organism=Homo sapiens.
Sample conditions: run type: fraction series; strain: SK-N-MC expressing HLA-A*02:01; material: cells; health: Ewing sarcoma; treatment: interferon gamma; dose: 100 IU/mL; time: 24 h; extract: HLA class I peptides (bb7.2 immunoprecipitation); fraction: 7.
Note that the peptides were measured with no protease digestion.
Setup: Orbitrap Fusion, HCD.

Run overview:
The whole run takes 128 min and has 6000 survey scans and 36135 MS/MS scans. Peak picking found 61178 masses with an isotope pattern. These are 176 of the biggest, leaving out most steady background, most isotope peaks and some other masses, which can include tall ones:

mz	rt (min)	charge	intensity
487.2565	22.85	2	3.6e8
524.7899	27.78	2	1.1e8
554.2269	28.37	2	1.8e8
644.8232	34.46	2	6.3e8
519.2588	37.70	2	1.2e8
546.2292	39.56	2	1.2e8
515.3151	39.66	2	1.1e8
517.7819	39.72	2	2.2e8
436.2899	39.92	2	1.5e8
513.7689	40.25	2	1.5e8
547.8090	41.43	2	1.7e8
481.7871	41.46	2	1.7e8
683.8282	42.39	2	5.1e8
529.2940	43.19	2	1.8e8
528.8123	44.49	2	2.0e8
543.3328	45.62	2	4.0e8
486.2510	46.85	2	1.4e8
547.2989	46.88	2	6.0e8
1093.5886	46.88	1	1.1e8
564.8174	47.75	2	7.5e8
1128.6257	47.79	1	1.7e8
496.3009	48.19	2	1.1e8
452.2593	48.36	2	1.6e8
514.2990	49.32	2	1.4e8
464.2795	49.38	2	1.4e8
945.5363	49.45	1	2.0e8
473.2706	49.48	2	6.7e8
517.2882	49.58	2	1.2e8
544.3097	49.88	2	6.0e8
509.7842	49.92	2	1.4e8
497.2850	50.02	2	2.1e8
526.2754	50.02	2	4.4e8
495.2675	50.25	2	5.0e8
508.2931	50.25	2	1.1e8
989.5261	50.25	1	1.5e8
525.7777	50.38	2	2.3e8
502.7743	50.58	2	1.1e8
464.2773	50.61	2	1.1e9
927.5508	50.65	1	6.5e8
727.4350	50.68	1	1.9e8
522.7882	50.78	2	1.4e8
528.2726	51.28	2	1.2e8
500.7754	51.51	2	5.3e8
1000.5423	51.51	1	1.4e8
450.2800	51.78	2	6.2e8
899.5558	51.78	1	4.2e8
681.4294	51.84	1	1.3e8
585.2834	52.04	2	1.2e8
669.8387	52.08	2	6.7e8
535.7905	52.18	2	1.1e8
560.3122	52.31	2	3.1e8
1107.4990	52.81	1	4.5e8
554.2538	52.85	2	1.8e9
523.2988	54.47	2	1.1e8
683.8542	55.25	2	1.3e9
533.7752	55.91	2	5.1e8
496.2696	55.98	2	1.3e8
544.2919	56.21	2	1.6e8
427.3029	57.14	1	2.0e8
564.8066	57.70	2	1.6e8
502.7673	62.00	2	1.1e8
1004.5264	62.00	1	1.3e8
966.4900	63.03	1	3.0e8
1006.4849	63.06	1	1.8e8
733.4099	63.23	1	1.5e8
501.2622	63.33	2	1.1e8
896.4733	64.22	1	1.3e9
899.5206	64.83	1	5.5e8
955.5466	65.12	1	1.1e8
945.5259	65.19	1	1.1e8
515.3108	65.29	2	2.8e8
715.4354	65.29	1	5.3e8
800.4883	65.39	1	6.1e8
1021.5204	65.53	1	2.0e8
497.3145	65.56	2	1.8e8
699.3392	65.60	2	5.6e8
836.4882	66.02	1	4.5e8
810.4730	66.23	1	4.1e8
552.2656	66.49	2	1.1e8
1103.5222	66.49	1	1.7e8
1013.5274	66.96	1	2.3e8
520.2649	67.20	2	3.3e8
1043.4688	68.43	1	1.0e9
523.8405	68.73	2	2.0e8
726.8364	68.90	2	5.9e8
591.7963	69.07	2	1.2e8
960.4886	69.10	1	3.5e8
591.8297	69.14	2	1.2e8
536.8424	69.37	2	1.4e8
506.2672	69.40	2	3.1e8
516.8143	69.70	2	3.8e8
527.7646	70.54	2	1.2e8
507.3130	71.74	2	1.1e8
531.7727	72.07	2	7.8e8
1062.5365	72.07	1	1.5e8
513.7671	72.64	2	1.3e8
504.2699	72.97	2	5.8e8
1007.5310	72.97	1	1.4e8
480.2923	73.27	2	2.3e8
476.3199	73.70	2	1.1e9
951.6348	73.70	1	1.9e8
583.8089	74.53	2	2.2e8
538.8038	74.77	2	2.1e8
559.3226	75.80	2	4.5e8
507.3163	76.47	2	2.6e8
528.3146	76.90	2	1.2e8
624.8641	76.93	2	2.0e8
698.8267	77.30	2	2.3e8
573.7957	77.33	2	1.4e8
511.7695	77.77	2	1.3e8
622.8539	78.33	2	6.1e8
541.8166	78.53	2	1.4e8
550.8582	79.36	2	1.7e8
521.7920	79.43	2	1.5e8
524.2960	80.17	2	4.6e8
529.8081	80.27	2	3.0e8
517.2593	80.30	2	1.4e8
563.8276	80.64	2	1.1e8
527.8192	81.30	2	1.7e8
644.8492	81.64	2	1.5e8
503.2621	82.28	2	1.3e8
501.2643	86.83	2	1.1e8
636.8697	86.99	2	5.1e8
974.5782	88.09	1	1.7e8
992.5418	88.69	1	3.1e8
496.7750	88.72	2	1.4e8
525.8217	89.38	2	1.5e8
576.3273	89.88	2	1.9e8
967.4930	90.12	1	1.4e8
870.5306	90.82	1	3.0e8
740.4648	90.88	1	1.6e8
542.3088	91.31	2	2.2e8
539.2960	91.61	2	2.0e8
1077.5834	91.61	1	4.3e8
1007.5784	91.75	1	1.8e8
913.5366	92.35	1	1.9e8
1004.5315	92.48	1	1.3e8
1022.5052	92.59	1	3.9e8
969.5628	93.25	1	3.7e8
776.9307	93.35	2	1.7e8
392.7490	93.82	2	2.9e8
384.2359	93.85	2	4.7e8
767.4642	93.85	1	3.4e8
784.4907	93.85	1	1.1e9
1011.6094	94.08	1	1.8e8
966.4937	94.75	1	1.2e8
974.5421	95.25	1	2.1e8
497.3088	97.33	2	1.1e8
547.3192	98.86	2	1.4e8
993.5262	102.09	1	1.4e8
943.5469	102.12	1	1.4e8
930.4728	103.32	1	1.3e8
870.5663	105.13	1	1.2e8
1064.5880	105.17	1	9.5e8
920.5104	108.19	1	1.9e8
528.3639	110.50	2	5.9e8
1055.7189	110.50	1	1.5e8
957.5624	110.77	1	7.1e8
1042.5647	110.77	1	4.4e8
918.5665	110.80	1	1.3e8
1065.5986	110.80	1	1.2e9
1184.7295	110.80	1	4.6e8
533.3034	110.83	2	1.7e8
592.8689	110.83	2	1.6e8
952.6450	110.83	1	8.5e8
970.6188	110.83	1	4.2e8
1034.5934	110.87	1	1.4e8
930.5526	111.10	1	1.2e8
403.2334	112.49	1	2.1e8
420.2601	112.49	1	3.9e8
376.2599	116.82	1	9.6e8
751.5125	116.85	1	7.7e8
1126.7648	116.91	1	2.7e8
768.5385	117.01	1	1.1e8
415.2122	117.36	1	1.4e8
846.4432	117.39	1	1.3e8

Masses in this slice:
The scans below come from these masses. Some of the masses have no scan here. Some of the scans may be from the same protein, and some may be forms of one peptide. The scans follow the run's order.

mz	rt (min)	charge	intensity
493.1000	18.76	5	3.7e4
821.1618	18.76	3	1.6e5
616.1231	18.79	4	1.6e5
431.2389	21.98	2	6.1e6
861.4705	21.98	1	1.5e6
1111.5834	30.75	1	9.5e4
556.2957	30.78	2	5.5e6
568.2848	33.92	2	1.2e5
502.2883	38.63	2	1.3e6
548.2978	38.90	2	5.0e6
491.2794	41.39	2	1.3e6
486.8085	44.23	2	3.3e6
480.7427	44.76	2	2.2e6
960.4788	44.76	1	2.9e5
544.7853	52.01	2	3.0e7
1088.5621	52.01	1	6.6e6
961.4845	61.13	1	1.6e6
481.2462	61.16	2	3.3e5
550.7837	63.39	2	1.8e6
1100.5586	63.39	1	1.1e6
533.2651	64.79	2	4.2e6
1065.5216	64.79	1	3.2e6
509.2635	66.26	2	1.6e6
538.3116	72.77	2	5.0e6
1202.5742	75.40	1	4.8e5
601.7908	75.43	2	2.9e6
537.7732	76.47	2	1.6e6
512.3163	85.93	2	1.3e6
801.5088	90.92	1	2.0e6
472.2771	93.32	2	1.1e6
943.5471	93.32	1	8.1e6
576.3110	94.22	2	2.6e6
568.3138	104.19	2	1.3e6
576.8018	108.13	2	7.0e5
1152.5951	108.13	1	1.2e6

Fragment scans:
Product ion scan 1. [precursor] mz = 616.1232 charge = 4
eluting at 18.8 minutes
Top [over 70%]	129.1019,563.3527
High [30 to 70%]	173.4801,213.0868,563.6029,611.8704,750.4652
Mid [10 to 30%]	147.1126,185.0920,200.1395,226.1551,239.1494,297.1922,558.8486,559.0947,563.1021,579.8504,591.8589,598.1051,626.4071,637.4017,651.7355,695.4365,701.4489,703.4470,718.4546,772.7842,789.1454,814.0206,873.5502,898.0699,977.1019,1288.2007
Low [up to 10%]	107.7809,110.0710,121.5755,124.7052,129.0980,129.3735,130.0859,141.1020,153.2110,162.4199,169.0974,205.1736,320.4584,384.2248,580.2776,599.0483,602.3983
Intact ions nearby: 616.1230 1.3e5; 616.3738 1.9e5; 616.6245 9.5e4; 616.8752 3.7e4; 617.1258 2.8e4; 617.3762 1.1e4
Assignment: PDPAKSAPAPKKGSKKAVTKAQKK, 0.90
Source protein: Histone H2B type 1-H (H2BC9, Q93079) (or a close relative)
Explained peaks: 147.1126 [y1 +K], 602.3983 [y5], 703.4470 [y6 +T], 873.5502 [y8 +AV], 637.4017 [y12 2+], 701.4489 [y13 2+ +K], 814.0206 [y15 2+ +PK], 898.0699 [y17 2+ +PA], 599.0483 [y17 3+], 977.1019 [y19 2+ +SA], 651.7355 [y19 3+], 750.4652 [y22 3+ +PAK], 563.1021 [y22 4+], 591.8589 [y23 4+ +D], 213.0868 [b2 +PD], 129.1019 [y1-H2O], 130.0859 [y1-NH3], 185.0920 [a2], 297.1922 [internal PAK], 384.2248 [internal PAKS]

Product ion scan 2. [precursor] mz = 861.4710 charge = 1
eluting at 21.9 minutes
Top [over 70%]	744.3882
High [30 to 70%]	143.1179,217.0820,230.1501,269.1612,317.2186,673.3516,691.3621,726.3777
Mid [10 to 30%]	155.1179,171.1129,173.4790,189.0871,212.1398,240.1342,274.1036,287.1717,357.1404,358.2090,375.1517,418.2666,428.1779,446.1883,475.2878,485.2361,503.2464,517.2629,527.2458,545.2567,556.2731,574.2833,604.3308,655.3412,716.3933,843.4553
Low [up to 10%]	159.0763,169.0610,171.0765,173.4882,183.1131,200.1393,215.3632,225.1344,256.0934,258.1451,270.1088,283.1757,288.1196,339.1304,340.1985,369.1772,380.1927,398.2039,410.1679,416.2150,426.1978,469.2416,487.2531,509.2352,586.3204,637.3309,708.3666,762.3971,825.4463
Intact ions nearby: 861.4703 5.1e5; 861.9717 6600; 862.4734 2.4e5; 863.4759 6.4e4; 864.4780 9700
Assignment: AVSEGTKAV, 0.99
Source protein: Histone H2B type 1-H (H2BC9, Q93079) (or a close relative)
Explained peaks: 317.2186 [y3 +KAV], 418.2666 [y4 +T], 475.2878 [y5 +G], 604.3308 [y6 +E], 691.3621 [y7 +S], 171.1129 [b2 +AV], 258.1451 [b3 +S], 545.2567 [b6 +EGT], 673.3516 [b7 +K], 744.3882 [b8 +A], 586.3204 [y6-H2O], 369.1772 [b4-H2O], 426.1978 [b5-H2O], 527.2458 [b6-H2O], 655.3412 [b7-H2O], 726.3777 [b8-H2O], 143.1179 [a2], 230.1501 [a3], 517.2629 [a6], 716.3933 [a8], 843.4553 [prec-H2O], 159.0763 [internal GT], 189.0871 [internal SE-CO], 200.1393 [internal KA], 217.0820 [internal SE], 256.0934 [internal SEG-H2O], 269.1612 [internal GTK-H2O], 270.1088 [internal EGT-H2O], 274.1036 [internal SEG], 287.1717 [internal GTK], 288.1196 [internal EGT], 358.2090 [internal GTKA], 375.1517 [internal SEGT], 416.2150 [internal EGTK]

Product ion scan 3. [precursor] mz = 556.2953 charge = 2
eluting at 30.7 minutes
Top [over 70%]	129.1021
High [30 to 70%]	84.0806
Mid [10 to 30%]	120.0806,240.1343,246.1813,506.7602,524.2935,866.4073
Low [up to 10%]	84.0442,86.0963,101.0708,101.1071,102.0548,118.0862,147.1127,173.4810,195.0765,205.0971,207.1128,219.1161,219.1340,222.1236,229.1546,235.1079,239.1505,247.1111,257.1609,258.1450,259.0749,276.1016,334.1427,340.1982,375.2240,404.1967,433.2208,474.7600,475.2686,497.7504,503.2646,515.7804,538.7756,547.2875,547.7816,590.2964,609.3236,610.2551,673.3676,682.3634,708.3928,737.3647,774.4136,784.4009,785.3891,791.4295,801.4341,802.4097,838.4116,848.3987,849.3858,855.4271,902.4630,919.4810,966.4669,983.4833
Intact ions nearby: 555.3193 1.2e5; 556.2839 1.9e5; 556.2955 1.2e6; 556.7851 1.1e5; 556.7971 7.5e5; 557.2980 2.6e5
Assignment: KQM(+15.99)VSFEKV, 0.99
Source protein: T-box transcription factor TBX20 (TBX20, Q9UMR3)
Explained peaks: 118.0862 [y1 +V], 246.1813 [y2 +K], 375.2240 [y3 +E], 609.3236 [y5 +SF], 708.3928 [y6 +V], 855.4271 [y7 +M(+15.99)], 983.4833 [y8 +Q], 257.1609 [b2 +KQ], 404.1967 [b3 +M(+15.99)], 503.2646 [b4 +V], 590.2964 [b5 +S], 737.3647 [b6 +F], 866.4073 [b7 +E], 497.7504 [b8 2+ +K], 229.1546 [y2-NH3], 791.4295 [y7-CH4SO], 966.4669 [y8-NH3], 239.1505 [b2-H2O], 240.1343 [b2-NH3], 340.1982 [b3-CH4SO], 673.3676 [b6-CH4SO], 802.4097 [b7-CH4SO], 848.3987 [b7-H2O], 849.3858 [b7-NH3], 101.1071 [a1], 475.2686 [a4], 838.4116 [a7], 524.2935 [prec-CH4SO 2+], 547.2875 [prec-H2O 2+], 547.7816 [prec-NH3 2+], 334.1427 [internal M(+15.99)VS], 84.0442 [E-H2O immonium], 84.0806 [K-NH3 immonium], 101.0708 [Q immonium], 102.0548 [E immonium], 120.0806 [F immonium]

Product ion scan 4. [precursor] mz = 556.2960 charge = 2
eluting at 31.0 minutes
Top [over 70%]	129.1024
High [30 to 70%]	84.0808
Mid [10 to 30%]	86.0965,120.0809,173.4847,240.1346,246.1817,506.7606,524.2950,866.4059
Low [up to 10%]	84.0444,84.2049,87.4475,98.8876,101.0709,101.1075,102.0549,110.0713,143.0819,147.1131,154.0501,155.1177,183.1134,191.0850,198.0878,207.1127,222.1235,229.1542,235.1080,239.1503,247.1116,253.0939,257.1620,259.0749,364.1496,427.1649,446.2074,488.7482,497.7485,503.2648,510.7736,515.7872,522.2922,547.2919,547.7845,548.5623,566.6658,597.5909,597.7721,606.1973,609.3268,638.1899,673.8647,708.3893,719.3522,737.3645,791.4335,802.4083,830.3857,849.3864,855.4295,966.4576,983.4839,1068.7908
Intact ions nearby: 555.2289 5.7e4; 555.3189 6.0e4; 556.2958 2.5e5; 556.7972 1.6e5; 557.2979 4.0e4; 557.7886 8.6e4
The same precursor as scan 3 and at about the same time. The peaks in common include scan 3's b6, b7, b8 2+, y2, y5, y6, y7 and y8.
Assignment: KQM(+15.99)VSFEKV, 0.99
Source protein: T-box transcription factor TBX20 (TBX20, Q9UMR3)
Explained peaks: 246.1817 [y2 +KV], 522.2922 [y4 +FE], 609.3268 [y5 +S], 708.3893 [y6 +V], 855.4295 [y7 +M(+15.99)], 983.4839 [y8 +Q], 257.1620 [b2 +KQ], 503.2648 [b4 +M(+15.99)V], 737.3645 [b6 +SF], 866.4059 [b7 +E], 497.7485 [b8 2+ +K], 229.1542 [y2-NH3], 791.4335 [y7-CH4SO], 966.4576 [y8-NH3], 239.1503 [b2-H2O], 240.1346 [b2-NH3], 719.3522 [b6-H2O], 802.4083 [b7-CH4SO], 849.3864 [b7-NH3], 488.7482 [b8-H2O 2+], 101.1075 [a1], 524.2950 [prec-CH4SO 2+], 547.2919 [prec-H2O 2+], 547.7845 [prec-NH3 2+], 364.1496 [internal SFE], 84.0444 [E-H2O immonium], 84.0808 [K-NH3 immonium], 101.0709 [Q immonium], 102.0549 [E immonium], 120.0809 [F immonium]

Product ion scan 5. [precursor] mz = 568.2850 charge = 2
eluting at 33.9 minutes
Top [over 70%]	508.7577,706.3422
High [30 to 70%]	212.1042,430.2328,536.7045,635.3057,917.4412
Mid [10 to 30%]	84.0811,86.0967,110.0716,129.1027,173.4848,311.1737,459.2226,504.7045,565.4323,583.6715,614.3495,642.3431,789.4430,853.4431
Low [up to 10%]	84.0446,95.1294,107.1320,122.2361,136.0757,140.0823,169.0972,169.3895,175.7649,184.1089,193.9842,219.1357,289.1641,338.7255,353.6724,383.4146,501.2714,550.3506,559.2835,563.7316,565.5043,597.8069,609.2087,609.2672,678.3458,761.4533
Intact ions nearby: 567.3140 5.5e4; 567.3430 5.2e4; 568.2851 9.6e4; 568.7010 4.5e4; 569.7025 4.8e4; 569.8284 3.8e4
Assignment: no reliable match

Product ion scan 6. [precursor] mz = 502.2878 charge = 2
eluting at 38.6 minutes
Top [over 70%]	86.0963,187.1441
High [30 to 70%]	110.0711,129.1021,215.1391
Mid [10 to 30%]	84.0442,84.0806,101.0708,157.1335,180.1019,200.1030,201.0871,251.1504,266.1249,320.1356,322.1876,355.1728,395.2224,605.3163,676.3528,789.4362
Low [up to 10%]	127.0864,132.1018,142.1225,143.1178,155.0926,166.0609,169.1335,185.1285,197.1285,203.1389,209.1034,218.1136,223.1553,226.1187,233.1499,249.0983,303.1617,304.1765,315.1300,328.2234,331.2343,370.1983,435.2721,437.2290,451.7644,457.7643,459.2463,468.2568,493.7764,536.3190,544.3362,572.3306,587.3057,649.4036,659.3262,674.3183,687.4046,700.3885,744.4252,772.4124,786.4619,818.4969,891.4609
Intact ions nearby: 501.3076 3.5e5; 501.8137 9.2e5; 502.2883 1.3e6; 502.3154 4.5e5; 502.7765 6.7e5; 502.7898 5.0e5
Assignment: TLLAHIHQA, 0.99
Source protein: Zinc finger protein 423 (ZNF423, Q2M1K9)
Explained peaks: 218.1136 [y2 +QA], 355.1728 [y3 +H], 468.2568 [y4 +I], 605.3163 [y5 +H], 303.1617 [y5 2+], 676.3528 [y6 +A], 789.4362 [y7 +L], 395.2224 [y7 2+], 451.7644 [y8 2+ +L], 215.1391 [b2 +TL], 328.2234 [b3 +L], 536.3190 [b5 +AH], 649.4036 [b6 +I], 786.4619 [b7 +H], 457.7643 [b8 2+ +Q], 200.1030 [y2-H2O], 201.0871 [y2-NH3], 226.1187 [y4-NH3 2+], 659.3262 [y6-NH3], 772.4124 [y7-NH3], 197.1285 [b2-H2O], 187.1441 [a2], 493.7764 [prec-NH3 2+], 157.1335 [internal LA-CO], 185.1285 [internal LA], 209.1034 [internal AH], 223.1553 [internal HI-CO], 251.1504 [internal HI], 266.1249 [internal HQ], 322.1876 [internal LAH], 435.2721 [internal LLAH], 459.2463 [internal AHIH], 84.0442 [Q-NH3 immonium], 86.0963 [L/I immonium], 101.0708 [Q immonium], 110.0711 [H immonium]
Further peaks fit a co-eluting peptide: LM(+15.99)DAQVKAI, charge 2, m/z 502.78; its peaks: 132.1018 [y1], 203.1389 [y2], 331.2343 [y3], 674.3183 [b6], 744.4252 [y7], 891.4609 [y8]

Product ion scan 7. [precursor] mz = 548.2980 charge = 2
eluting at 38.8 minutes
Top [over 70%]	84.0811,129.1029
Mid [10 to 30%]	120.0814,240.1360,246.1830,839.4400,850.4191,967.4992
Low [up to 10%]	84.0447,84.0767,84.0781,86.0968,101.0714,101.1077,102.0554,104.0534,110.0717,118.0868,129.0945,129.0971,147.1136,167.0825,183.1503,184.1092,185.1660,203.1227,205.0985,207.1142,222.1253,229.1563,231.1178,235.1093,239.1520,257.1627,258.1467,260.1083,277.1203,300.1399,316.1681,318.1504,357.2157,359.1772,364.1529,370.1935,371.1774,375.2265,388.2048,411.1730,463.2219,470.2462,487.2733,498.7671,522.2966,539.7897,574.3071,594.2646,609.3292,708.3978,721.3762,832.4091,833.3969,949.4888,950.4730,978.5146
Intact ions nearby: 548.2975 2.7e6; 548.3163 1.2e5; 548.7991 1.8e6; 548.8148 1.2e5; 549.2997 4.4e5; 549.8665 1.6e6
Against scan 3, the neutral mass is about 15.99 Da lighter. Recurring here: that scan's b2, y1, y2, y3, y5 and y6. Moved by the same mass: that scan's b3 to 388.2048, b4 to 487.2733, b5 to 574.3071, b6 to 721.3762, b7 to 850.4191.
Assignment: KQMVSFEKV, 0.99
Source protein: T-box transcription factor TBX20 (TBX20, Q9UMR3)
Explained peaks: 118.0868 [y1 +V], 246.1830 [y2 +K], 375.2265 [y3 +E], 522.2966 [y4 +F], 609.3292 [y5 +S], 708.3978 [y6 +V], 839.4400 [y7 +M], 967.4992 [y8 +Q], 257.1627 [b2 +KQ], 388.2048 [b3 +M], 487.2733 [b4 +V], 574.3071 [b5 +S], 721.3762 [b6 +F], 850.4191 [b7 +E], 978.5146 [b8 +K], 229.1563 [y2-NH3], 357.2157 [y3-H2O], 949.4888 [y8-H2O], 950.4730 [y8-NH3], 239.1520 [b2-H2O], 240.1360 [b2-NH3], 370.1935 [b3-H2O], 371.1774 [b3-NH3], 470.2462 [b4-NH3], 832.4091 [b7-H2O], 833.3969 [b7-NH3], 101.1077 [a1], 539.7897 [prec-NH3 2+], 300.1399 [internal MVS-H2O], 318.1504 [internal MVS], 359.1772 [internal QMV], 364.1529 [internal SFE], 463.2219 [internal VSFE], 84.0447 [E-H2O immonium], 84.0811 [K-NH3 immonium], 101.0714 [Q immonium], 102.0554 [E immonium], 104.0534 [M immonium], 120.0814 [F immonium]

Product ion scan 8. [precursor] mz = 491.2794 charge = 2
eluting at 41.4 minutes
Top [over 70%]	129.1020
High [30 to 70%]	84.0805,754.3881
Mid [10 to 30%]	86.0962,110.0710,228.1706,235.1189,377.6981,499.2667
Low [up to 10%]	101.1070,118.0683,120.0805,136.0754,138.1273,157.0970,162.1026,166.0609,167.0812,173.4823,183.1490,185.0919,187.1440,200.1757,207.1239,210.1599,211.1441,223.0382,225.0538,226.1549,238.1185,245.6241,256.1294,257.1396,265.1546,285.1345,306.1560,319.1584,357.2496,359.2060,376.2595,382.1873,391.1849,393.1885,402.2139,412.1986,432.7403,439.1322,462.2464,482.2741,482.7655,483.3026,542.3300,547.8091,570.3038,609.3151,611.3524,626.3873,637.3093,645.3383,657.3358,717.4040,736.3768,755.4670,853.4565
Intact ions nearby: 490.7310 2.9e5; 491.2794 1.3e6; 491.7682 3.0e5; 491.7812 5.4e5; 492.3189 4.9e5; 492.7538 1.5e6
Assignment: KVPSAPHFV, 0.99
Source protein: Guanine nucleotide-binding protein-like 3-like protein (GNL3L, Q9NVN8)
Explained peaks: 265.1546 [y2 +FV], 402.2139 [y3 +H], 499.2667 [y4 +P], 570.3038 [y5 +A], 657.3358 [y6 +S], 754.3881 [y7 +P], 377.6981 [y7 2+], 853.4565 [y8 +V], 228.1706 [b2 +KV], 717.4040 [b7], 359.2060 [b7 2+], 432.7403 [b8 2+ +F], 736.3768 [y7-H2O], 210.1599 [b2-H2O], 211.1441 [b2-NH3], 101.1070 [a1], 200.1757 [a2], 482.2741 [prec-H2O 2+], 482.7655 [prec-NH3 2+], 238.1185 [internal PSA-H2O], 256.1294 [internal PSA], 306.1560 [internal APH], 382.1873 [internal PHF], 393.1885 [internal SAPH], 637.3093 [internal PSAPHF], 84.0805 [K-NH3 immonium], 110.0710 [H immonium], 120.0805 [F immonium]

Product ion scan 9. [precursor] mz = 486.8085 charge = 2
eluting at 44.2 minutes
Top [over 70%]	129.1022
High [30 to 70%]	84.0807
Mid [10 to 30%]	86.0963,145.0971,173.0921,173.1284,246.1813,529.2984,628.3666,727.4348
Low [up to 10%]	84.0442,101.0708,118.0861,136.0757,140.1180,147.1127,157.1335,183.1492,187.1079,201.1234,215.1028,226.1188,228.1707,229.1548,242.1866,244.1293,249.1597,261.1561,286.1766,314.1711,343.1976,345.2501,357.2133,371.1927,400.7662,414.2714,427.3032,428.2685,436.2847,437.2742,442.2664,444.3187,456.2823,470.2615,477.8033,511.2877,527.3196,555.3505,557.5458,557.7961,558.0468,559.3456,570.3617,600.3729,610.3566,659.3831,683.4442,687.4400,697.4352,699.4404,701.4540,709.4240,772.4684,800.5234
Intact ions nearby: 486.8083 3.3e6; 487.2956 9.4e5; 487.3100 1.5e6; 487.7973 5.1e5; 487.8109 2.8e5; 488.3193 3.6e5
Assignment: TALKDVVKV, 0.99
Source protein: Protein disulfide-isomerase A6 (PDIA6, Q15084)
Explained peaks: 118.0861 [y1 +V], 246.1813 [y2 +K], 345.2501 [y3 +V], 444.3187 [y4 +V], 559.3456 [y5 +D], 687.4400 [y6 +K], 800.5234 [y7 +L], 400.7662 [y7 2+], 436.2847 [y8 2+ +A], 173.0921 [b2 +TA], 286.1766 [b3 +L], 414.2714 [b4 +K], 529.2984 [b5 +D], 628.3666 [b6 +V], 727.4348 [b7 +V], 428.2685 [b8 2+ +K], 228.1707 [y2-H2O], 229.1548 [y2-NH3], 511.2877 [b5-H2O], 610.3566 [b6-H2O], 709.4240 [b7-H2O], 145.0971 [a2], 600.3729 [a6], 699.4404 [a7], 477.8033 [prec-H2O 2+], 314.1711 [internal DVV], 343.1976 [internal KDV], 357.2133 [internal LKD], 442.2664 [internal KDVV], 456.2823 [internal LKDV], 84.0807 [K-NH3 immonium], 86.0963 [L/I immonium]

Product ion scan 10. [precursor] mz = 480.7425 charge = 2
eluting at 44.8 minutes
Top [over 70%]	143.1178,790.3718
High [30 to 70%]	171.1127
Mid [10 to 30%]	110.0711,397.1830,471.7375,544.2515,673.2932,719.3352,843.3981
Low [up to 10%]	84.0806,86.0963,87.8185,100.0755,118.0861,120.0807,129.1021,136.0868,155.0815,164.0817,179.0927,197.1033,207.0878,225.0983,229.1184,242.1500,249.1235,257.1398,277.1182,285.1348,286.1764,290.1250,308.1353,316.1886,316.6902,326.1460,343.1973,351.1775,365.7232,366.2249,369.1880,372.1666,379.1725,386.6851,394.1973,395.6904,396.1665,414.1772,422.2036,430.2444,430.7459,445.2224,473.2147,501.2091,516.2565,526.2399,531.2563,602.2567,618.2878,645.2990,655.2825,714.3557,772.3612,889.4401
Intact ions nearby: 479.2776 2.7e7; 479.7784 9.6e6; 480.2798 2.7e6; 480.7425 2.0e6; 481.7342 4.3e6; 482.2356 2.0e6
Assignment: AVATSHFEV, 0.99
Source protein: PHD finger protein 3 (PHF3, Q92576)
Explained peaks: 118.0861 [y1 +V], 394.1973 [y3 +FE], 531.2563 [y4 +H], 618.2878 [y5 +S], 719.3352 [y6 +T], 790.3718 [y7 +A], 395.6904 [y7 2+], 889.4401 [y8 +V], 445.2224 [y8 2+], 171.1127 [b2 +AV], 242.1500 [b3 +A], 343.1973 [b4 +T], 714.3557 [b7 +SHF], 843.3981 [b8 +E], 422.2036 [b8 2+], 100.0755 [y1-H2O], 229.1184 [y2-H2O], 772.3612 [y7-H2O], 386.6851 [y7-H2O 2+], 143.1178 [a2], 471.7375 [prec-H2O 2+], 197.1033 [internal SH-CO], 207.0878 [internal SH-H2O], 225.0983 [internal SH], 249.1235 [internal FE-CO], 257.1398 [internal HF-CO], 277.1182 [internal FE], 285.1348 [internal HF], 308.1353 [internal TSH-H2O], 326.1460 [internal TSH], 372.1666 [internal SHF], 396.1665 [internal HFE-H2O], 397.1830 [internal ATSH], 414.1772 [internal HFE], 473.2147 [internal TSHF], 501.2091 [internal SHFE], 110.0711 [H immonium], 120.0807 [F immonium]

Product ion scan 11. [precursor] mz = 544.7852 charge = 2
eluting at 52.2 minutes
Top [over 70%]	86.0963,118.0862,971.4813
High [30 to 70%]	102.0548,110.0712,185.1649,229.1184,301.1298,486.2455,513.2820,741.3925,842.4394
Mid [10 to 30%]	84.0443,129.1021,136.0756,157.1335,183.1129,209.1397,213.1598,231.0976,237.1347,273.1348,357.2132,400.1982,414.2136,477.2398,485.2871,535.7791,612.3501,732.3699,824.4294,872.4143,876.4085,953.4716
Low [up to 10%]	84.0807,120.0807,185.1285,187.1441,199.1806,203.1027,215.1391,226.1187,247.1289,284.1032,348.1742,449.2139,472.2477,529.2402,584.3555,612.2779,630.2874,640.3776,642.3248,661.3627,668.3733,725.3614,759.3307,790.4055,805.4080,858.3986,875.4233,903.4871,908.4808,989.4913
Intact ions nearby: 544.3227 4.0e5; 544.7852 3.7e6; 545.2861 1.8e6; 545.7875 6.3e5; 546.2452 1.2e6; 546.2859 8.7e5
Assignment: VLYHVETEV, 0.99
Source protein: Set1/Ash2 histone methyltransferase complex subunit ASH2 (ASH2L, Q9UBL3)
Explained peaks: 118.0862 [y1 +V], 247.1289 [y2 +E], 348.1742 [y3 +T], 876.4085 [y7], 989.4913 [y8 +L], 213.1598 [b2 +VL], 513.2820 [b4 +YH], 612.3501 [b5 +V], 741.3925 [b6 +E], 842.4394 [b7 +T], 971.4813 [b8 +E], 486.2455 [b8 2+], 229.1184 [y2-H2O], 858.3986 [y7-H2O], 824.4294 [b7-H2O], 953.4716 [b8-H2O], 477.2398 [b8-H2O 2+], 185.1649 [a2], 485.2871 [a4], 584.3555 [a5], 535.7791 [prec-H2O 2+], 203.1027 [internal ET-CO], 209.1397 [internal HV-CO], 231.0976 [internal ET], 237.1347 [internal HV], 273.1348 [internal YH-CO], 301.1298 [internal YH], 400.1982 [internal YHV], 414.2136 [internal LYH], 529.2402 [internal YHVE], 84.0443 [E-H2O immonium], 86.0963 [L/I immonium], 102.0548 [E immonium], 110.0712 [H immonium], 136.0756 [Y immonium]

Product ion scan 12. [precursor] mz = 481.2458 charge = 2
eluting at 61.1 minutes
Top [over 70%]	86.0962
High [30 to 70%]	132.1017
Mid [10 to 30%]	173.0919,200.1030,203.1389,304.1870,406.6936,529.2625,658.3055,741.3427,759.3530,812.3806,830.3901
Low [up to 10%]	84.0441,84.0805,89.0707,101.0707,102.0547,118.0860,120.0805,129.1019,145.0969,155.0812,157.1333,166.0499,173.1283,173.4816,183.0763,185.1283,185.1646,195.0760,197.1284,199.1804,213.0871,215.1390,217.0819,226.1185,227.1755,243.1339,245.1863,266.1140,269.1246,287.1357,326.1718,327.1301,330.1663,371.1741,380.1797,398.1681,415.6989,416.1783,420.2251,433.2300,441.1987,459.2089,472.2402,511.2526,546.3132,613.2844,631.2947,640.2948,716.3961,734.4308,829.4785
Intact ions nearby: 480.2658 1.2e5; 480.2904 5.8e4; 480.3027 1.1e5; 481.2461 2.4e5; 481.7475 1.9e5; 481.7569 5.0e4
Assignment: AQSELETAL, 0.99
Source protein: Protein disulfide-isomerase A6 (PDIA6, Q15084)
Explained peaks: 132.1017 [y1 +L], 203.1389 [y2 +A], 304.1870 [y3 +T], 433.2300 [y4 +E], 546.3132 [y5 +L], 200.1030 [b2 +AQ], 287.1357 [b3 +S], 416.1783 [b4 +E], 529.2625 [b5 +L], 658.3055 [b6 +E], 759.3530 [b7 +T], 830.3901 [b8 +A], 185.1283 [y2-H2O], 183.0763 [b2-NH3], 269.1246 [b3-H2O], 398.1681 [b4-H2O], 511.2526 [b5-H2O], 640.2948 [b6-H2O], 741.3427 [b7-H2O], 812.3806 [b8-H2O], 472.2402 [prec-H2O 2+], 145.0969 [internal TA-CO], 155.0812 [internal TA-H2O], 173.0919 [internal TA], 215.1390 [internal EL-CO], 217.0819 [internal SE], 243.1339 [internal EL], 330.1663 [internal SEL], 459.2089 [internal SELE], 84.0441 [E-H2O immonium], 86.0962 [L/I immonium], 101.0707 [Q immonium], 102.0547 [E immonium]

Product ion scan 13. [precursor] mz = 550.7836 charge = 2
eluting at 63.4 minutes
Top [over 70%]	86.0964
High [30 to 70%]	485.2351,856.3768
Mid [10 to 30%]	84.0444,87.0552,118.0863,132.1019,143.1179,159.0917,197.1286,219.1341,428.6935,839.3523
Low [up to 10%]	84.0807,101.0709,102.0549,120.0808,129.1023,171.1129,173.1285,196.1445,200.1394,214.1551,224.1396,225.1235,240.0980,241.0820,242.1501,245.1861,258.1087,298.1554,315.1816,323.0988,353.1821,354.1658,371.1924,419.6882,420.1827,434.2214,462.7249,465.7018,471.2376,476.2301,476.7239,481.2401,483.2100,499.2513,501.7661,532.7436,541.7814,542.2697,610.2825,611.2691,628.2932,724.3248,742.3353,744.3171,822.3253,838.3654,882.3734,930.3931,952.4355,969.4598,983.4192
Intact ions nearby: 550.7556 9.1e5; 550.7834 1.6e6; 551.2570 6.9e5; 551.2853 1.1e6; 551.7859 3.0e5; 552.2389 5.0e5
Assignment: QLEQENNLL, 0.99
Source protein: TSC22 domain family protein 1 (TSC22D1, Q15714)
Explained peaks: 132.1019 [y1 +L], 245.1861 [y2 +L], 242.1501 [b2 +QL], 371.1924 [b3 +E], 499.2513 [b4 +Q], 628.2932 [b5 +E], 742.3353 [b6 +N], 856.3768 [b7 +N], 969.4598 [b8 +L], 224.1396 [b2-H2O], 225.1235 [b2-NH3], 353.1821 [b3-H2O], 354.1658 [b3-NH3], 481.2401 [b4-H2O], 610.2825 [b5-H2O], 611.2691 [b5-NH3], 724.3248 [b6-H2O], 838.3654 [b7-H2O], 839.3523 [b7-NH3], 952.4355 [b8-NH3], 101.0709 [a1], 214.1551 [a2], 541.7814 [prec-H2O 2+], 542.2697 [prec-NH3 2+], 240.0980 [internal EQ-H2O], 258.1087 [internal EQ], 84.0444 [E-H2O immonium], 86.0964 [L/I immonium], 87.0552 [N immonium], 102.0549 [E immonium]

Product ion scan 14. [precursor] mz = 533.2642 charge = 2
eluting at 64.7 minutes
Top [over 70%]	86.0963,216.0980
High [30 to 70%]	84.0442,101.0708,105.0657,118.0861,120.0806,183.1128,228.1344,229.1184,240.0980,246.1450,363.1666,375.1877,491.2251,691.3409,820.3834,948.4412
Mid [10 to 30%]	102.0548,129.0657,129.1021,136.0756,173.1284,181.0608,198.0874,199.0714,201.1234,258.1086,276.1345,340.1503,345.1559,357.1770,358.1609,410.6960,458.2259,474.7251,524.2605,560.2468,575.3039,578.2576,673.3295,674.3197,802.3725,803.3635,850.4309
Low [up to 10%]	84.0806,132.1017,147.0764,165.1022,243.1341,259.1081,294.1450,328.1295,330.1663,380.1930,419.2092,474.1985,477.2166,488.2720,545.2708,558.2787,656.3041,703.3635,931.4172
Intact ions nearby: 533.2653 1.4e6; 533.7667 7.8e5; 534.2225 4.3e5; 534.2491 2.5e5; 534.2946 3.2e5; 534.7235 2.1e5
Assignment: SQFQSLEQV, 0.99
Source protein: Rho guanine nucleotide exchange factor 1 (ARHGEF1, Q92888)
Explained peaks: 118.0861 [y1 +V], 246.1450 [y2 +Q], 375.1877 [y3 +E], 488.2720 [y4 +L], 575.3039 [y5 +S], 703.3635 [y6 +Q], 850.4309 [y7 +F], 216.0980 [b2 +SQ], 363.1666 [b3 +F], 491.2251 [b4 +Q], 578.2576 [b5 +S], 691.3409 [b6 +L], 820.3834 [b7 +E], 948.4412 [b8 +Q], 228.1344 [y2-H2O], 229.1184 [y2-NH3], 357.1770 [y3-H2O], 358.1609 [y3-NH3], 558.2787 [y5-NH3], 198.0874 [b2-H2O], 199.0714 [b2-NH3], 345.1559 [b3-H2O], 474.1985 [b4-NH3], 560.2468 [b5-H2O], 673.3295 [b6-H2O], 674.3197 [b6-NH3], 802.3725 [b7-H2O], 803.3635 [b7-NH3], 931.4172 [b8-NH3], 524.2605 [prec-H2O 2+], 173.1284 [internal SL-CO], 183.1128 [internal SL-H2O], 201.1234 [internal SL], 240.0980 [internal EQ-H2O], 243.1341 [internal LE], 258.1086 [internal EQ], 276.1345 [internal QF], 330.1663 [internal SLE], 458.2259 [internal QSLE], 84.0442 [E-H2O immonium], 86.0963 [L/I immonium], 101.0708 [Q immonium], 102.0548 [E immonium], 120.0806 [F immonium]

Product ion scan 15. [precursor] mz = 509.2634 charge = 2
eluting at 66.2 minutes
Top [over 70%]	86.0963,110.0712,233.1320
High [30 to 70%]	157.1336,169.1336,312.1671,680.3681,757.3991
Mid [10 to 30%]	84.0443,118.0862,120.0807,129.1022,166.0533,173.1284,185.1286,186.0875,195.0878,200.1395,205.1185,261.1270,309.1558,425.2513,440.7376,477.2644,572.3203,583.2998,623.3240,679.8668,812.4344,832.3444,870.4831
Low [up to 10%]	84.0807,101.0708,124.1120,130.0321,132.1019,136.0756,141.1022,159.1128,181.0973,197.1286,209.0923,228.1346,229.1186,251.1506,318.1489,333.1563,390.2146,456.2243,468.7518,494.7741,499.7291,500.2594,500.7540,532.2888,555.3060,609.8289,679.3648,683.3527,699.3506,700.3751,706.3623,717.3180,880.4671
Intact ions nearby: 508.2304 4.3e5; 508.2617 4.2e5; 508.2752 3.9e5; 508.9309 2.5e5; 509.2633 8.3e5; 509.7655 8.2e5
Assignment: M(+15.99)LGQFLHGV, 0.99
Source protein: Solute carrier organic anion transporter family member 4A1 (SLCO4A1, Q96BD0)
Explained peaks: 118.0862 [y1 +V], 312.1671 [y3 +HG], 425.2513 [y4 +L], 572.3203 [y5 +F], 700.3751 [y6 +Q], 757.3991 [y7 +G], 870.4831 [y8 +L], 261.1270 [b2 +M(+15.99)L], 318.1489 [b3 +G], 706.3623 [b6 +QFL], 683.3527 [y6-NH3], 197.1286 [b2-CH4SO], 233.1320 [a2], 477.2644 [prec-CH4SO 2+], 500.2594 [prec-H2O 2+], 500.7540 [prec-NH3 2+], 186.0875 [internal GQ], 195.0878 [internal HG], 251.1506 [internal LH], 333.1563 [internal GQF], 84.0443 [Q-NH3 immonium], 86.0963 [L/I immonium], 101.0708 [Q immonium], 110.0712 [H immonium], 120.0807 [F immonium]

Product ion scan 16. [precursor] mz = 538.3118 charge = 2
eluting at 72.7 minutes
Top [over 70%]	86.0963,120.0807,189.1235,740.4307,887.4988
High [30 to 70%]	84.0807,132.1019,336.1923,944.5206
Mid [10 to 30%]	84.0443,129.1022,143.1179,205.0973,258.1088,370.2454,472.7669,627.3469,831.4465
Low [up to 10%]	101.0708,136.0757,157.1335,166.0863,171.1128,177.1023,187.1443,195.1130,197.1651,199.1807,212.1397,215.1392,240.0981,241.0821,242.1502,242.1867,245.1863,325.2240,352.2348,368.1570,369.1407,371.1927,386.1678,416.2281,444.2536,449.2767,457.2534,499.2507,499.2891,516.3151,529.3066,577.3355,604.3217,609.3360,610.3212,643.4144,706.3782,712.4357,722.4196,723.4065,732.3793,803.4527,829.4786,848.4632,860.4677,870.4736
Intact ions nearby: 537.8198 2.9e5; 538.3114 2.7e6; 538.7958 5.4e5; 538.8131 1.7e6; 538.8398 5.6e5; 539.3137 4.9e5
Assignment: KIQEQIFGL, 0.99
Source protein: Protein Jade-3 (JADE3, Q92613)
Explained peaks: 132.1019 [y1 +L], 189.1235 [y2 +G], 336.1923 [y3 +F], 449.2767 [y4 +I], 577.3355 [y5 +Q], 706.3782 [y6 +E], 242.1867 [b2 +KI], 370.2454 [b3 +Q], 499.2891 [b4 +E], 627.3469 [b5 +Q], 740.4307 [b6 +I], 887.4988 [b7 +F], 444.2536 [b7 2+], 944.5206 [b8 +G], 472.7669 [b8 2+], 171.1128 [y2-H2O], 352.2348 [b3-H2O], 609.3360 [b5-H2O], 610.3212 [b5-NH3], 722.4196 [b6-H2O], 723.4065 [b6-NH3], 870.4736 [b7-NH3], 712.4357 [a6], 529.3066 [prec-H2O 2+], 177.1023 [internal FG-CO], 205.0973 [internal FG], 240.0981 [internal QE-H2O], 242.1502 [internal IQ], 258.1088 [internal QE], 368.1570 [internal QEQ-H2O], 371.1927 [internal IQE], 386.1678 [internal QEQ], 499.2507 [internal IQEQ], 84.0443 [E-H2O immonium], 84.0807 [K-NH3 immonium], 86.0963 [L/I immonium], 101.0708 [Q immonium], 120.0807 [F immonium]

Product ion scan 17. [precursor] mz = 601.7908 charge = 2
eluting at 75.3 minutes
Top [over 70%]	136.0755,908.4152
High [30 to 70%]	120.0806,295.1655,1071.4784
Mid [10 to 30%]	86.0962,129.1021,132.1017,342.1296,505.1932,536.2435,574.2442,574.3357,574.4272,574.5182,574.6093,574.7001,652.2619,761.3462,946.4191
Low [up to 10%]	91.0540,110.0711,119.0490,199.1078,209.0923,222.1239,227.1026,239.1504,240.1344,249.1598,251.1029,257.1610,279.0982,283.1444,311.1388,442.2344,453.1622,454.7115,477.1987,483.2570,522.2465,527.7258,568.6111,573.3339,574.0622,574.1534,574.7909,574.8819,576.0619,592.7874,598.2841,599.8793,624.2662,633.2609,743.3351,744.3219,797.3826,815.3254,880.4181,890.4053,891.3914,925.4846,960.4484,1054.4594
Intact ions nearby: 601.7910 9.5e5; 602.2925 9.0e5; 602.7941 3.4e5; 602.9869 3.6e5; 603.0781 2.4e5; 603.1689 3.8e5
Assignment: KQPEDYFYL, 0.99
Source protein: Unconventional myosin-IXb (MYO9B, Q13459)
Explained peaks: 132.1017 [y1 +L], 295.1655 [y2 +Y], 442.2344 [y3 +F], 946.4191 [y7], 257.1610 [b2 +KQ], 483.2570 [b4 +PE], 598.2841 [b5 +D], 761.3462 [b6 +Y], 908.4152 [b7 +F], 454.7115 [b7 2+], 1071.4784 [b8 +Y], 536.2435 [b8 2+], 239.1504 [b2-H2O], 240.1344 [b2-NH3], 743.3351 [b6-H2O], 744.3219 [b6-NH3], 890.4053 [b7-H2O], 891.3914 [b7-NH3], 1054.4594 [b8-NH3], 527.7258 [b8-NH3 2+], 880.4181 [a7], 592.7874 [prec-H2O 2+], 199.1078 [internal PE-CO], 209.0923 [internal PE-H2O], 227.1026 [internal PE], 251.1029 [internal DY-CO], 279.0982 [internal DY], 283.1444 [internal YF-CO], 311.1388 [internal YF], 342.1296 [internal PED], 505.1932 [internal PEDY], 652.2619 [internal PEDYF], 815.3254 [internal PEDYFY], 86.0962 [L/I immonium], 120.0806 [F immonium], 136.0755 [Y immonium]

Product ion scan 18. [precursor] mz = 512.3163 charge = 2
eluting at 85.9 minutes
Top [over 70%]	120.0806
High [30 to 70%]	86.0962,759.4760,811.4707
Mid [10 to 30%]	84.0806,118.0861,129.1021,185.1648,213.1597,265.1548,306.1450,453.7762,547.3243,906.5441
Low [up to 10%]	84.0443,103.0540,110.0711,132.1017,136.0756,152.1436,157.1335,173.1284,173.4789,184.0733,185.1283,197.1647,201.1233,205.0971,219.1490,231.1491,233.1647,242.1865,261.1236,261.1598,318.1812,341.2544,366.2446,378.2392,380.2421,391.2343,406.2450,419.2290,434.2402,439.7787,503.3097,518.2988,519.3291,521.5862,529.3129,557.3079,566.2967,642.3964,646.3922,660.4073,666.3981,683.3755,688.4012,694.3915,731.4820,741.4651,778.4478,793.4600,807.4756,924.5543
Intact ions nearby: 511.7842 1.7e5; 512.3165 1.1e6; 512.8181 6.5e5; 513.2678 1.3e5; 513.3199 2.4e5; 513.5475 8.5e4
Assignment: VLKTGFLFV, 0.99
Source protein: Splicing factor 3B subunit 3 (SF3B3, Q15393)
Explained peaks: 118.0861 [y1 +V], 265.1548 [y2 +F], 378.2392 [y3 +L], 683.3755 [y6 +TGF], 811.4707 [y7 +K], 924.5543 [y8 +L], 213.1597 [b2 +VL], 341.2544 [b3 +K], 646.3922 [b6 +TGF], 759.4760 [b7 +L], 380.2421 [b7 2+], 906.5441 [b8 +F], 453.7762 [b8 2+], 793.4600 [y7-H2O], 741.4651 [b7-H2O], 185.1648 [a2], 731.4820 [a7], 503.3097 [prec-H2O 2+], 205.0971 [internal GF], 233.1647 [internal FL-CO], 242.1865 [internal LK], 261.1598 [internal FL], 306.1450 [internal TGF], 318.1812 [internal GFL], 419.2290 [internal TGFL], 434.2402 [internal KTGF], 84.0806 [K-NH3 immonium], 86.0962 [L/I immonium], 120.0806 [F immonium]

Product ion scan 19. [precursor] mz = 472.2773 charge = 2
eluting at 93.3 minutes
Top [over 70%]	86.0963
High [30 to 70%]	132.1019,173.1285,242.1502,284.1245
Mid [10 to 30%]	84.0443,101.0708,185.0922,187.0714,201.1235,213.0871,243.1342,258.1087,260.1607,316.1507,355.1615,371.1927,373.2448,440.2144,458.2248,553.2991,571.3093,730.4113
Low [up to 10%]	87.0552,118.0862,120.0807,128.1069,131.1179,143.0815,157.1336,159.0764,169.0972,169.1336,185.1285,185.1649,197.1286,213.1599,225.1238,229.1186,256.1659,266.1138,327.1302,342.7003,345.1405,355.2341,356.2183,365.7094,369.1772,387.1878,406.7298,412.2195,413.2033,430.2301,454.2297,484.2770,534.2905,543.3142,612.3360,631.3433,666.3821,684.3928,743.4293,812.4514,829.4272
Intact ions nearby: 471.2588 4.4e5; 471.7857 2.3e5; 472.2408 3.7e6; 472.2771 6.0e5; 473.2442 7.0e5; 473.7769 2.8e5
Assignment: SIDAAIIQL, 0.99
Source protein: Cholesterol transporter ABCA5 (ABCA5, Q8WWZ7)
Explained peaks: 132.1019 [y1 +L], 260.1607 [y2 +Q], 373.2448 [y3 +I], 743.4293 [y7], 201.1235 [b2 +SI], 316.1507 [b3 +D], 387.1878 [b4 +A], 458.2248 [b5 +A], 571.3093 [b6 +I], 684.3928 [b7 +I], 812.4514 [b8 +Q], 242.1502 [y2-H2O], 243.1342 [y2-NH3], 355.2341 [y3-H2O], 356.2183 [y3-NH3], 369.1772 [b4-H2O], 440.2144 [b5-H2O], 553.2991 [b6-H2O], 666.3821 [b7-H2O], 173.1285 [a2], 430.2301 [a5], 543.3142 [a6], 143.0815 [internal AA], 157.1336 [internal AI-CO], 159.0764 [internal DA-CO], 185.1285 [internal AI], 187.0714 [internal DA], 229.1186 [internal ID], 256.1659 [internal AAI], 258.1087 [internal DAA], 371.1927 [internal IDAA], 84.0443 [Q-NH3 immonium], 86.0963 [L/I immonium], 101.0708 [Q immonium]

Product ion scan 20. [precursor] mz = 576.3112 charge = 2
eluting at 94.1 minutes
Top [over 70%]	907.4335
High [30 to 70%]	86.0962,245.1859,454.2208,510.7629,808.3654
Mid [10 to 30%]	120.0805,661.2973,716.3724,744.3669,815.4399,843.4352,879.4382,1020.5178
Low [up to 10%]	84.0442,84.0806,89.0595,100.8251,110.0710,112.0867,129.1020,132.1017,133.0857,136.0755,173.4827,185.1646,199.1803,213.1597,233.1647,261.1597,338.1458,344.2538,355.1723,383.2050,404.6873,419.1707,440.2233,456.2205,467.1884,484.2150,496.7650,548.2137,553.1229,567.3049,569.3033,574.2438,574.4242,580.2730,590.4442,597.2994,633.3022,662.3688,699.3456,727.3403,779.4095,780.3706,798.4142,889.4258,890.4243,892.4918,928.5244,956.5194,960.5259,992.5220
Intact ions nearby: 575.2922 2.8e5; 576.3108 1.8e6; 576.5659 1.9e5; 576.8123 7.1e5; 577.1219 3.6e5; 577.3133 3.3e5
Assignment: RM(+15.99)DELFVLI, 0.99
Source protein: MIF4G domain-containing protein (MIF4GD, A9UHW6)
Explained peaks: 132.1017 [y1 +I], 245.1859 [y2 +L], 344.2538 [y3 +V], 419.1707 [b3 +RM(+15.99)D], 548.2137 [b4 +E], 661.2973 [b5 +L], 808.3654 [b6 +F], 404.6873 [b6 2+], 907.4335 [b7 +V], 454.2208 [b7 2+], 1020.5178 [b8 +L], 510.7629 [b8 2+], 355.1723 [b3-CH4SO], 484.2150 [b4-CH4SO], 597.2994 [b5-CH4SO], 744.3669 [b6-CH4SO], 843.4352 [b7-CH4SO], 889.4258 [b7-H2O], 956.5194 [b8-CH4SO], 633.3022 [a5], 780.3706 [a6], 879.4382 [a7], 992.5220 [a8], 567.3049 [prec-H2O 2+], 185.1646 [internal VL-CO], 213.1597 [internal VL], 233.1647 [internal LF-CO], 261.1597 [internal LF], 84.0442 [E-H2O immonium], 86.0962 [L/I immonium], 112.0867 [R-NH3 immonium], 120.0805 [F immonium]

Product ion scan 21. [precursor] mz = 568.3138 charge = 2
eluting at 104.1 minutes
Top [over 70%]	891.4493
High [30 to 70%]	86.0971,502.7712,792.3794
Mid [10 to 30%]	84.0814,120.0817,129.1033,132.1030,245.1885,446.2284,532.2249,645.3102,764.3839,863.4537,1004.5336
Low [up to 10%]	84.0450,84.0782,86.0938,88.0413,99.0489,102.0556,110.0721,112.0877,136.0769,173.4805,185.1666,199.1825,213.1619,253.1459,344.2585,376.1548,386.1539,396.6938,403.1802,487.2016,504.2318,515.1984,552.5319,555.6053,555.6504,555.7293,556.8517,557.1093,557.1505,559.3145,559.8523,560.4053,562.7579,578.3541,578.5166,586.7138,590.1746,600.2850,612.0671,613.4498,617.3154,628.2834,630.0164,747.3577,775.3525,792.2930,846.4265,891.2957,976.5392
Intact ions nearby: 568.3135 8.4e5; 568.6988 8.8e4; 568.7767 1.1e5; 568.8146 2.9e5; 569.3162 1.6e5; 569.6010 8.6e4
Relative to scan 20, this peptide measures about 15.99 Da lighter. The peaks in common include scan 20's y1, y2 and y3. Shifted by that mass, divided by the ion's charge: scan 20's b3 to 403.1802, b4 to 532.2249, b5 to 645.3102, b6 to 792.3794, b6 2+ to 396.6938.
Assignment: RMDELFVLI, 0.99
Source protein: MIF4G domain-containing protein (MIF4GD, A9UHW6)
Explained peaks: 132.1030 [y1 +I], 245.1885 [y2 +L], 344.2585 [y3 +V], 403.1802 [b3 +RMD], 532.2249 [b4 +E], 645.3102 [b5 +L], 792.3794 [b6 +F], 396.6938 [b6 2+], 891.4493 [b7 +V], 446.2284 [b7 2+], 1004.5336 [b8 +L], 502.7712 [b8 2+], 386.1539 [b3-NH3], 515.1984 [b4-NH3], 628.2834 [b5-NH3], 775.3525 [b6-NH3], 504.2318 [a4], 617.3154 [a5], 764.3839 [a6], 863.4537 [a7], 976.5392 [a8], 559.3145 [prec-H2O 2+], 185.1666 [internal VL-CO], 213.1619 [internal VL], 84.0450 [E-H2O immonium], 86.0971 [L/I immonium], 88.0413 [D immonium], 102.0556 [E immonium], 112.0877 [R-NH3 immonium], 120.0817 [F immonium]

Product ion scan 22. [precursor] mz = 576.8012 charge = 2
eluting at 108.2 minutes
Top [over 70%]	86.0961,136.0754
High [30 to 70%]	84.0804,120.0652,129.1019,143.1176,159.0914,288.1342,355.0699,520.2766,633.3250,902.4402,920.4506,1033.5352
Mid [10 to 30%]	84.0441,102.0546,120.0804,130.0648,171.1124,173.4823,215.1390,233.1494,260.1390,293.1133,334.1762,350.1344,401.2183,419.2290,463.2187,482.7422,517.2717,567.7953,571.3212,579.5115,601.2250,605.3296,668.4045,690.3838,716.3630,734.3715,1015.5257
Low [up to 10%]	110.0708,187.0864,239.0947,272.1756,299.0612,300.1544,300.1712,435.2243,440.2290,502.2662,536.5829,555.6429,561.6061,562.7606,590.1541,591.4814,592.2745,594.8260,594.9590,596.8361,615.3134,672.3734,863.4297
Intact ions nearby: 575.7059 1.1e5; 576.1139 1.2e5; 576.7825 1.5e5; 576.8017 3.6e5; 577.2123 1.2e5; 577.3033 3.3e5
Assignment: GLYEGLTWLT, 0.99
Source protein: ADP-ribosylation factor 6 (ARF6, P62330)
Explained peaks: 120.0652 [y1 +T], 233.1494 [y2 +L], 419.2290 [y3 +W], 520.2766 [y4 +T], 690.3838 [y6 +GL], 171.1124 [b2 +GL], 334.1762 [b3 +Y], 463.2187 [b4 +E], 633.3250 [b6 +GL], 734.3715 [b7 +T], 920.4506 [b8 +W], 1033.5352 [b9 +L], 102.0546 [y1-H2O], 215.1390 [y2-H2O], 401.2183 [y3-H2O], 502.2662 [y4-H2O], 672.3734 [y6-H2O], 615.3134 [b6-H2O], 716.3630 [b7-H2O], 902.4402 [b8-H2O], 1015.5257 [b9-H2O], 143.1176 [a2], 435.2243 [a4], 605.3296 [a6], 567.7953 [prec-H2O 2+], 260.1390 [internal TW-CO], 272.1756 [internal WL-CO], 288.1342 [internal TW], 293.1133 [internal YE], 300.1544 [internal EGL], 300.1712 [internal WL], 350.1344 [internal YEG], 84.0441 [E-H2O immonium], 86.0961 [L/I immonium], 136.0754 [Y immonium], 159.0914 [W immonium]

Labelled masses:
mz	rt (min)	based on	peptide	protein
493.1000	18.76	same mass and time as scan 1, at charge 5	PDPAKSAPAPKKGSKKAVTKAQKK	H2BC9 (or a close relative)
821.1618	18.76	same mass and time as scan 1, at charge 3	PDPAKSAPAPKKGSKKAVTKAQKK	H2BC9 (or a close relative)
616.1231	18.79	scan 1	PDPAKSAPAPKKGSKKAVTKAQKK	H2BC9 (or a close relative)
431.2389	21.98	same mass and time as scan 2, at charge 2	AVSEGTKAV	H2BC9 (or a close relative)
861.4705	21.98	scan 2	AVSEGTKAV	H2BC9 (or a close relative)
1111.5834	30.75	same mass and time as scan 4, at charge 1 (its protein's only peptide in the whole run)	KQM(+15.99)VSFEKV	TBX20 (rests on one peptide)
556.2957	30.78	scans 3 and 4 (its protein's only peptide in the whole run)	KQM(+15.99)VSFEKV	TBX20 (rests on one peptide)
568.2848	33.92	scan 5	unknown	-
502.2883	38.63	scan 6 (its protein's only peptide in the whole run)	TLLAHIHQA	ZNF423 (rests on one peptide)
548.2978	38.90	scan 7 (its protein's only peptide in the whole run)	KQMVSFEKV	TBX20 (rests on one peptide)
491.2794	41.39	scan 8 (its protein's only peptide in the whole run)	KVPSAPHFV	GNL3L (rests on one peptide)
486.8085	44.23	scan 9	TALKDVVKV	PDIA6
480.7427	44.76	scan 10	AVATSHFEV	PHF3
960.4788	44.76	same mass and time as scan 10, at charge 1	AVATSHFEV	PHF3
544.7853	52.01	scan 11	VLYHVETEV	ASH2L
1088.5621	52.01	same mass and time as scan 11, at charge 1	VLYHVETEV	ASH2L
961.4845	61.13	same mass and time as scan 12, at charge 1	AQSELETAL	PDIA6
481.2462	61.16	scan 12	AQSELETAL	PDIA6
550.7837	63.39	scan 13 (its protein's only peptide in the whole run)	QLEQENNLL	TSC22D1 (rests on one peptide)
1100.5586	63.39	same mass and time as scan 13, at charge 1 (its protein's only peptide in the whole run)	QLEQENNLL	TSC22D1 (rests on one peptide)
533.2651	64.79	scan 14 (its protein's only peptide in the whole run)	SQFQSLEQV	ARHGEF1 (rests on one peptide)
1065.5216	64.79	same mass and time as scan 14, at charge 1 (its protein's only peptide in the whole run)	SQFQSLEQV	ARHGEF1 (rests on one peptide)
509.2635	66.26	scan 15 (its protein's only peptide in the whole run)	M(+15.99)LGQFLHGV	SLCO4A1 (rests on one peptide)
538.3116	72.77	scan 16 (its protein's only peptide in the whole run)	KIQEQIFGL	JADE3 (rests on one peptide)
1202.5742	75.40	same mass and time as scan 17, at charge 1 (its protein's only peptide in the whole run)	KQPEDYFYL	MYO9B (rests on one peptide)
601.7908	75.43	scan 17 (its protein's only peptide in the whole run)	KQPEDYFYL	MYO9B (rests on one peptide)
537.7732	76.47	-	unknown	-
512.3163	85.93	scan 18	VLKTGFLFV	SF3B3
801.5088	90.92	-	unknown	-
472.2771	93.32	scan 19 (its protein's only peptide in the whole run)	SIDAAIIQL	ABCA5 (rests on one peptide)
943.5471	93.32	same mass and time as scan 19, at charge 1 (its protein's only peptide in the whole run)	SIDAAIIQL	ABCA5 (rests on one peptide)
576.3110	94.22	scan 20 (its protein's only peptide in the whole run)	RM(+15.99)DELFVLI	MIF4GD (rests on one peptide)
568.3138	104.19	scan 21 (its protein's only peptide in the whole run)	RMDELFVLI	MIF4GD (rests on one peptide)
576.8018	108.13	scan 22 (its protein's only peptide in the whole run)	GLYEGLTWLT	ARF6 (rests on one peptide)
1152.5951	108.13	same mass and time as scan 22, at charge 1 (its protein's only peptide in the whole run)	GLYEGLTWLT	ARF6 (rests on one peptide)

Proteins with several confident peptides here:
- Scans 1 and 2: 2 peptides of Histone H2B type 1-H (H2BC9, Q93079). These scans cover residues 2-25 and 111-119 of its 126 residues. Each could also come from a close relative.
- Scans 9 and 12: 2 peptides of Protein disulfide-isomerase A6 (PDIA6, Q15084). These scans cover residues 70-78 and 341-349 of its 440 residues.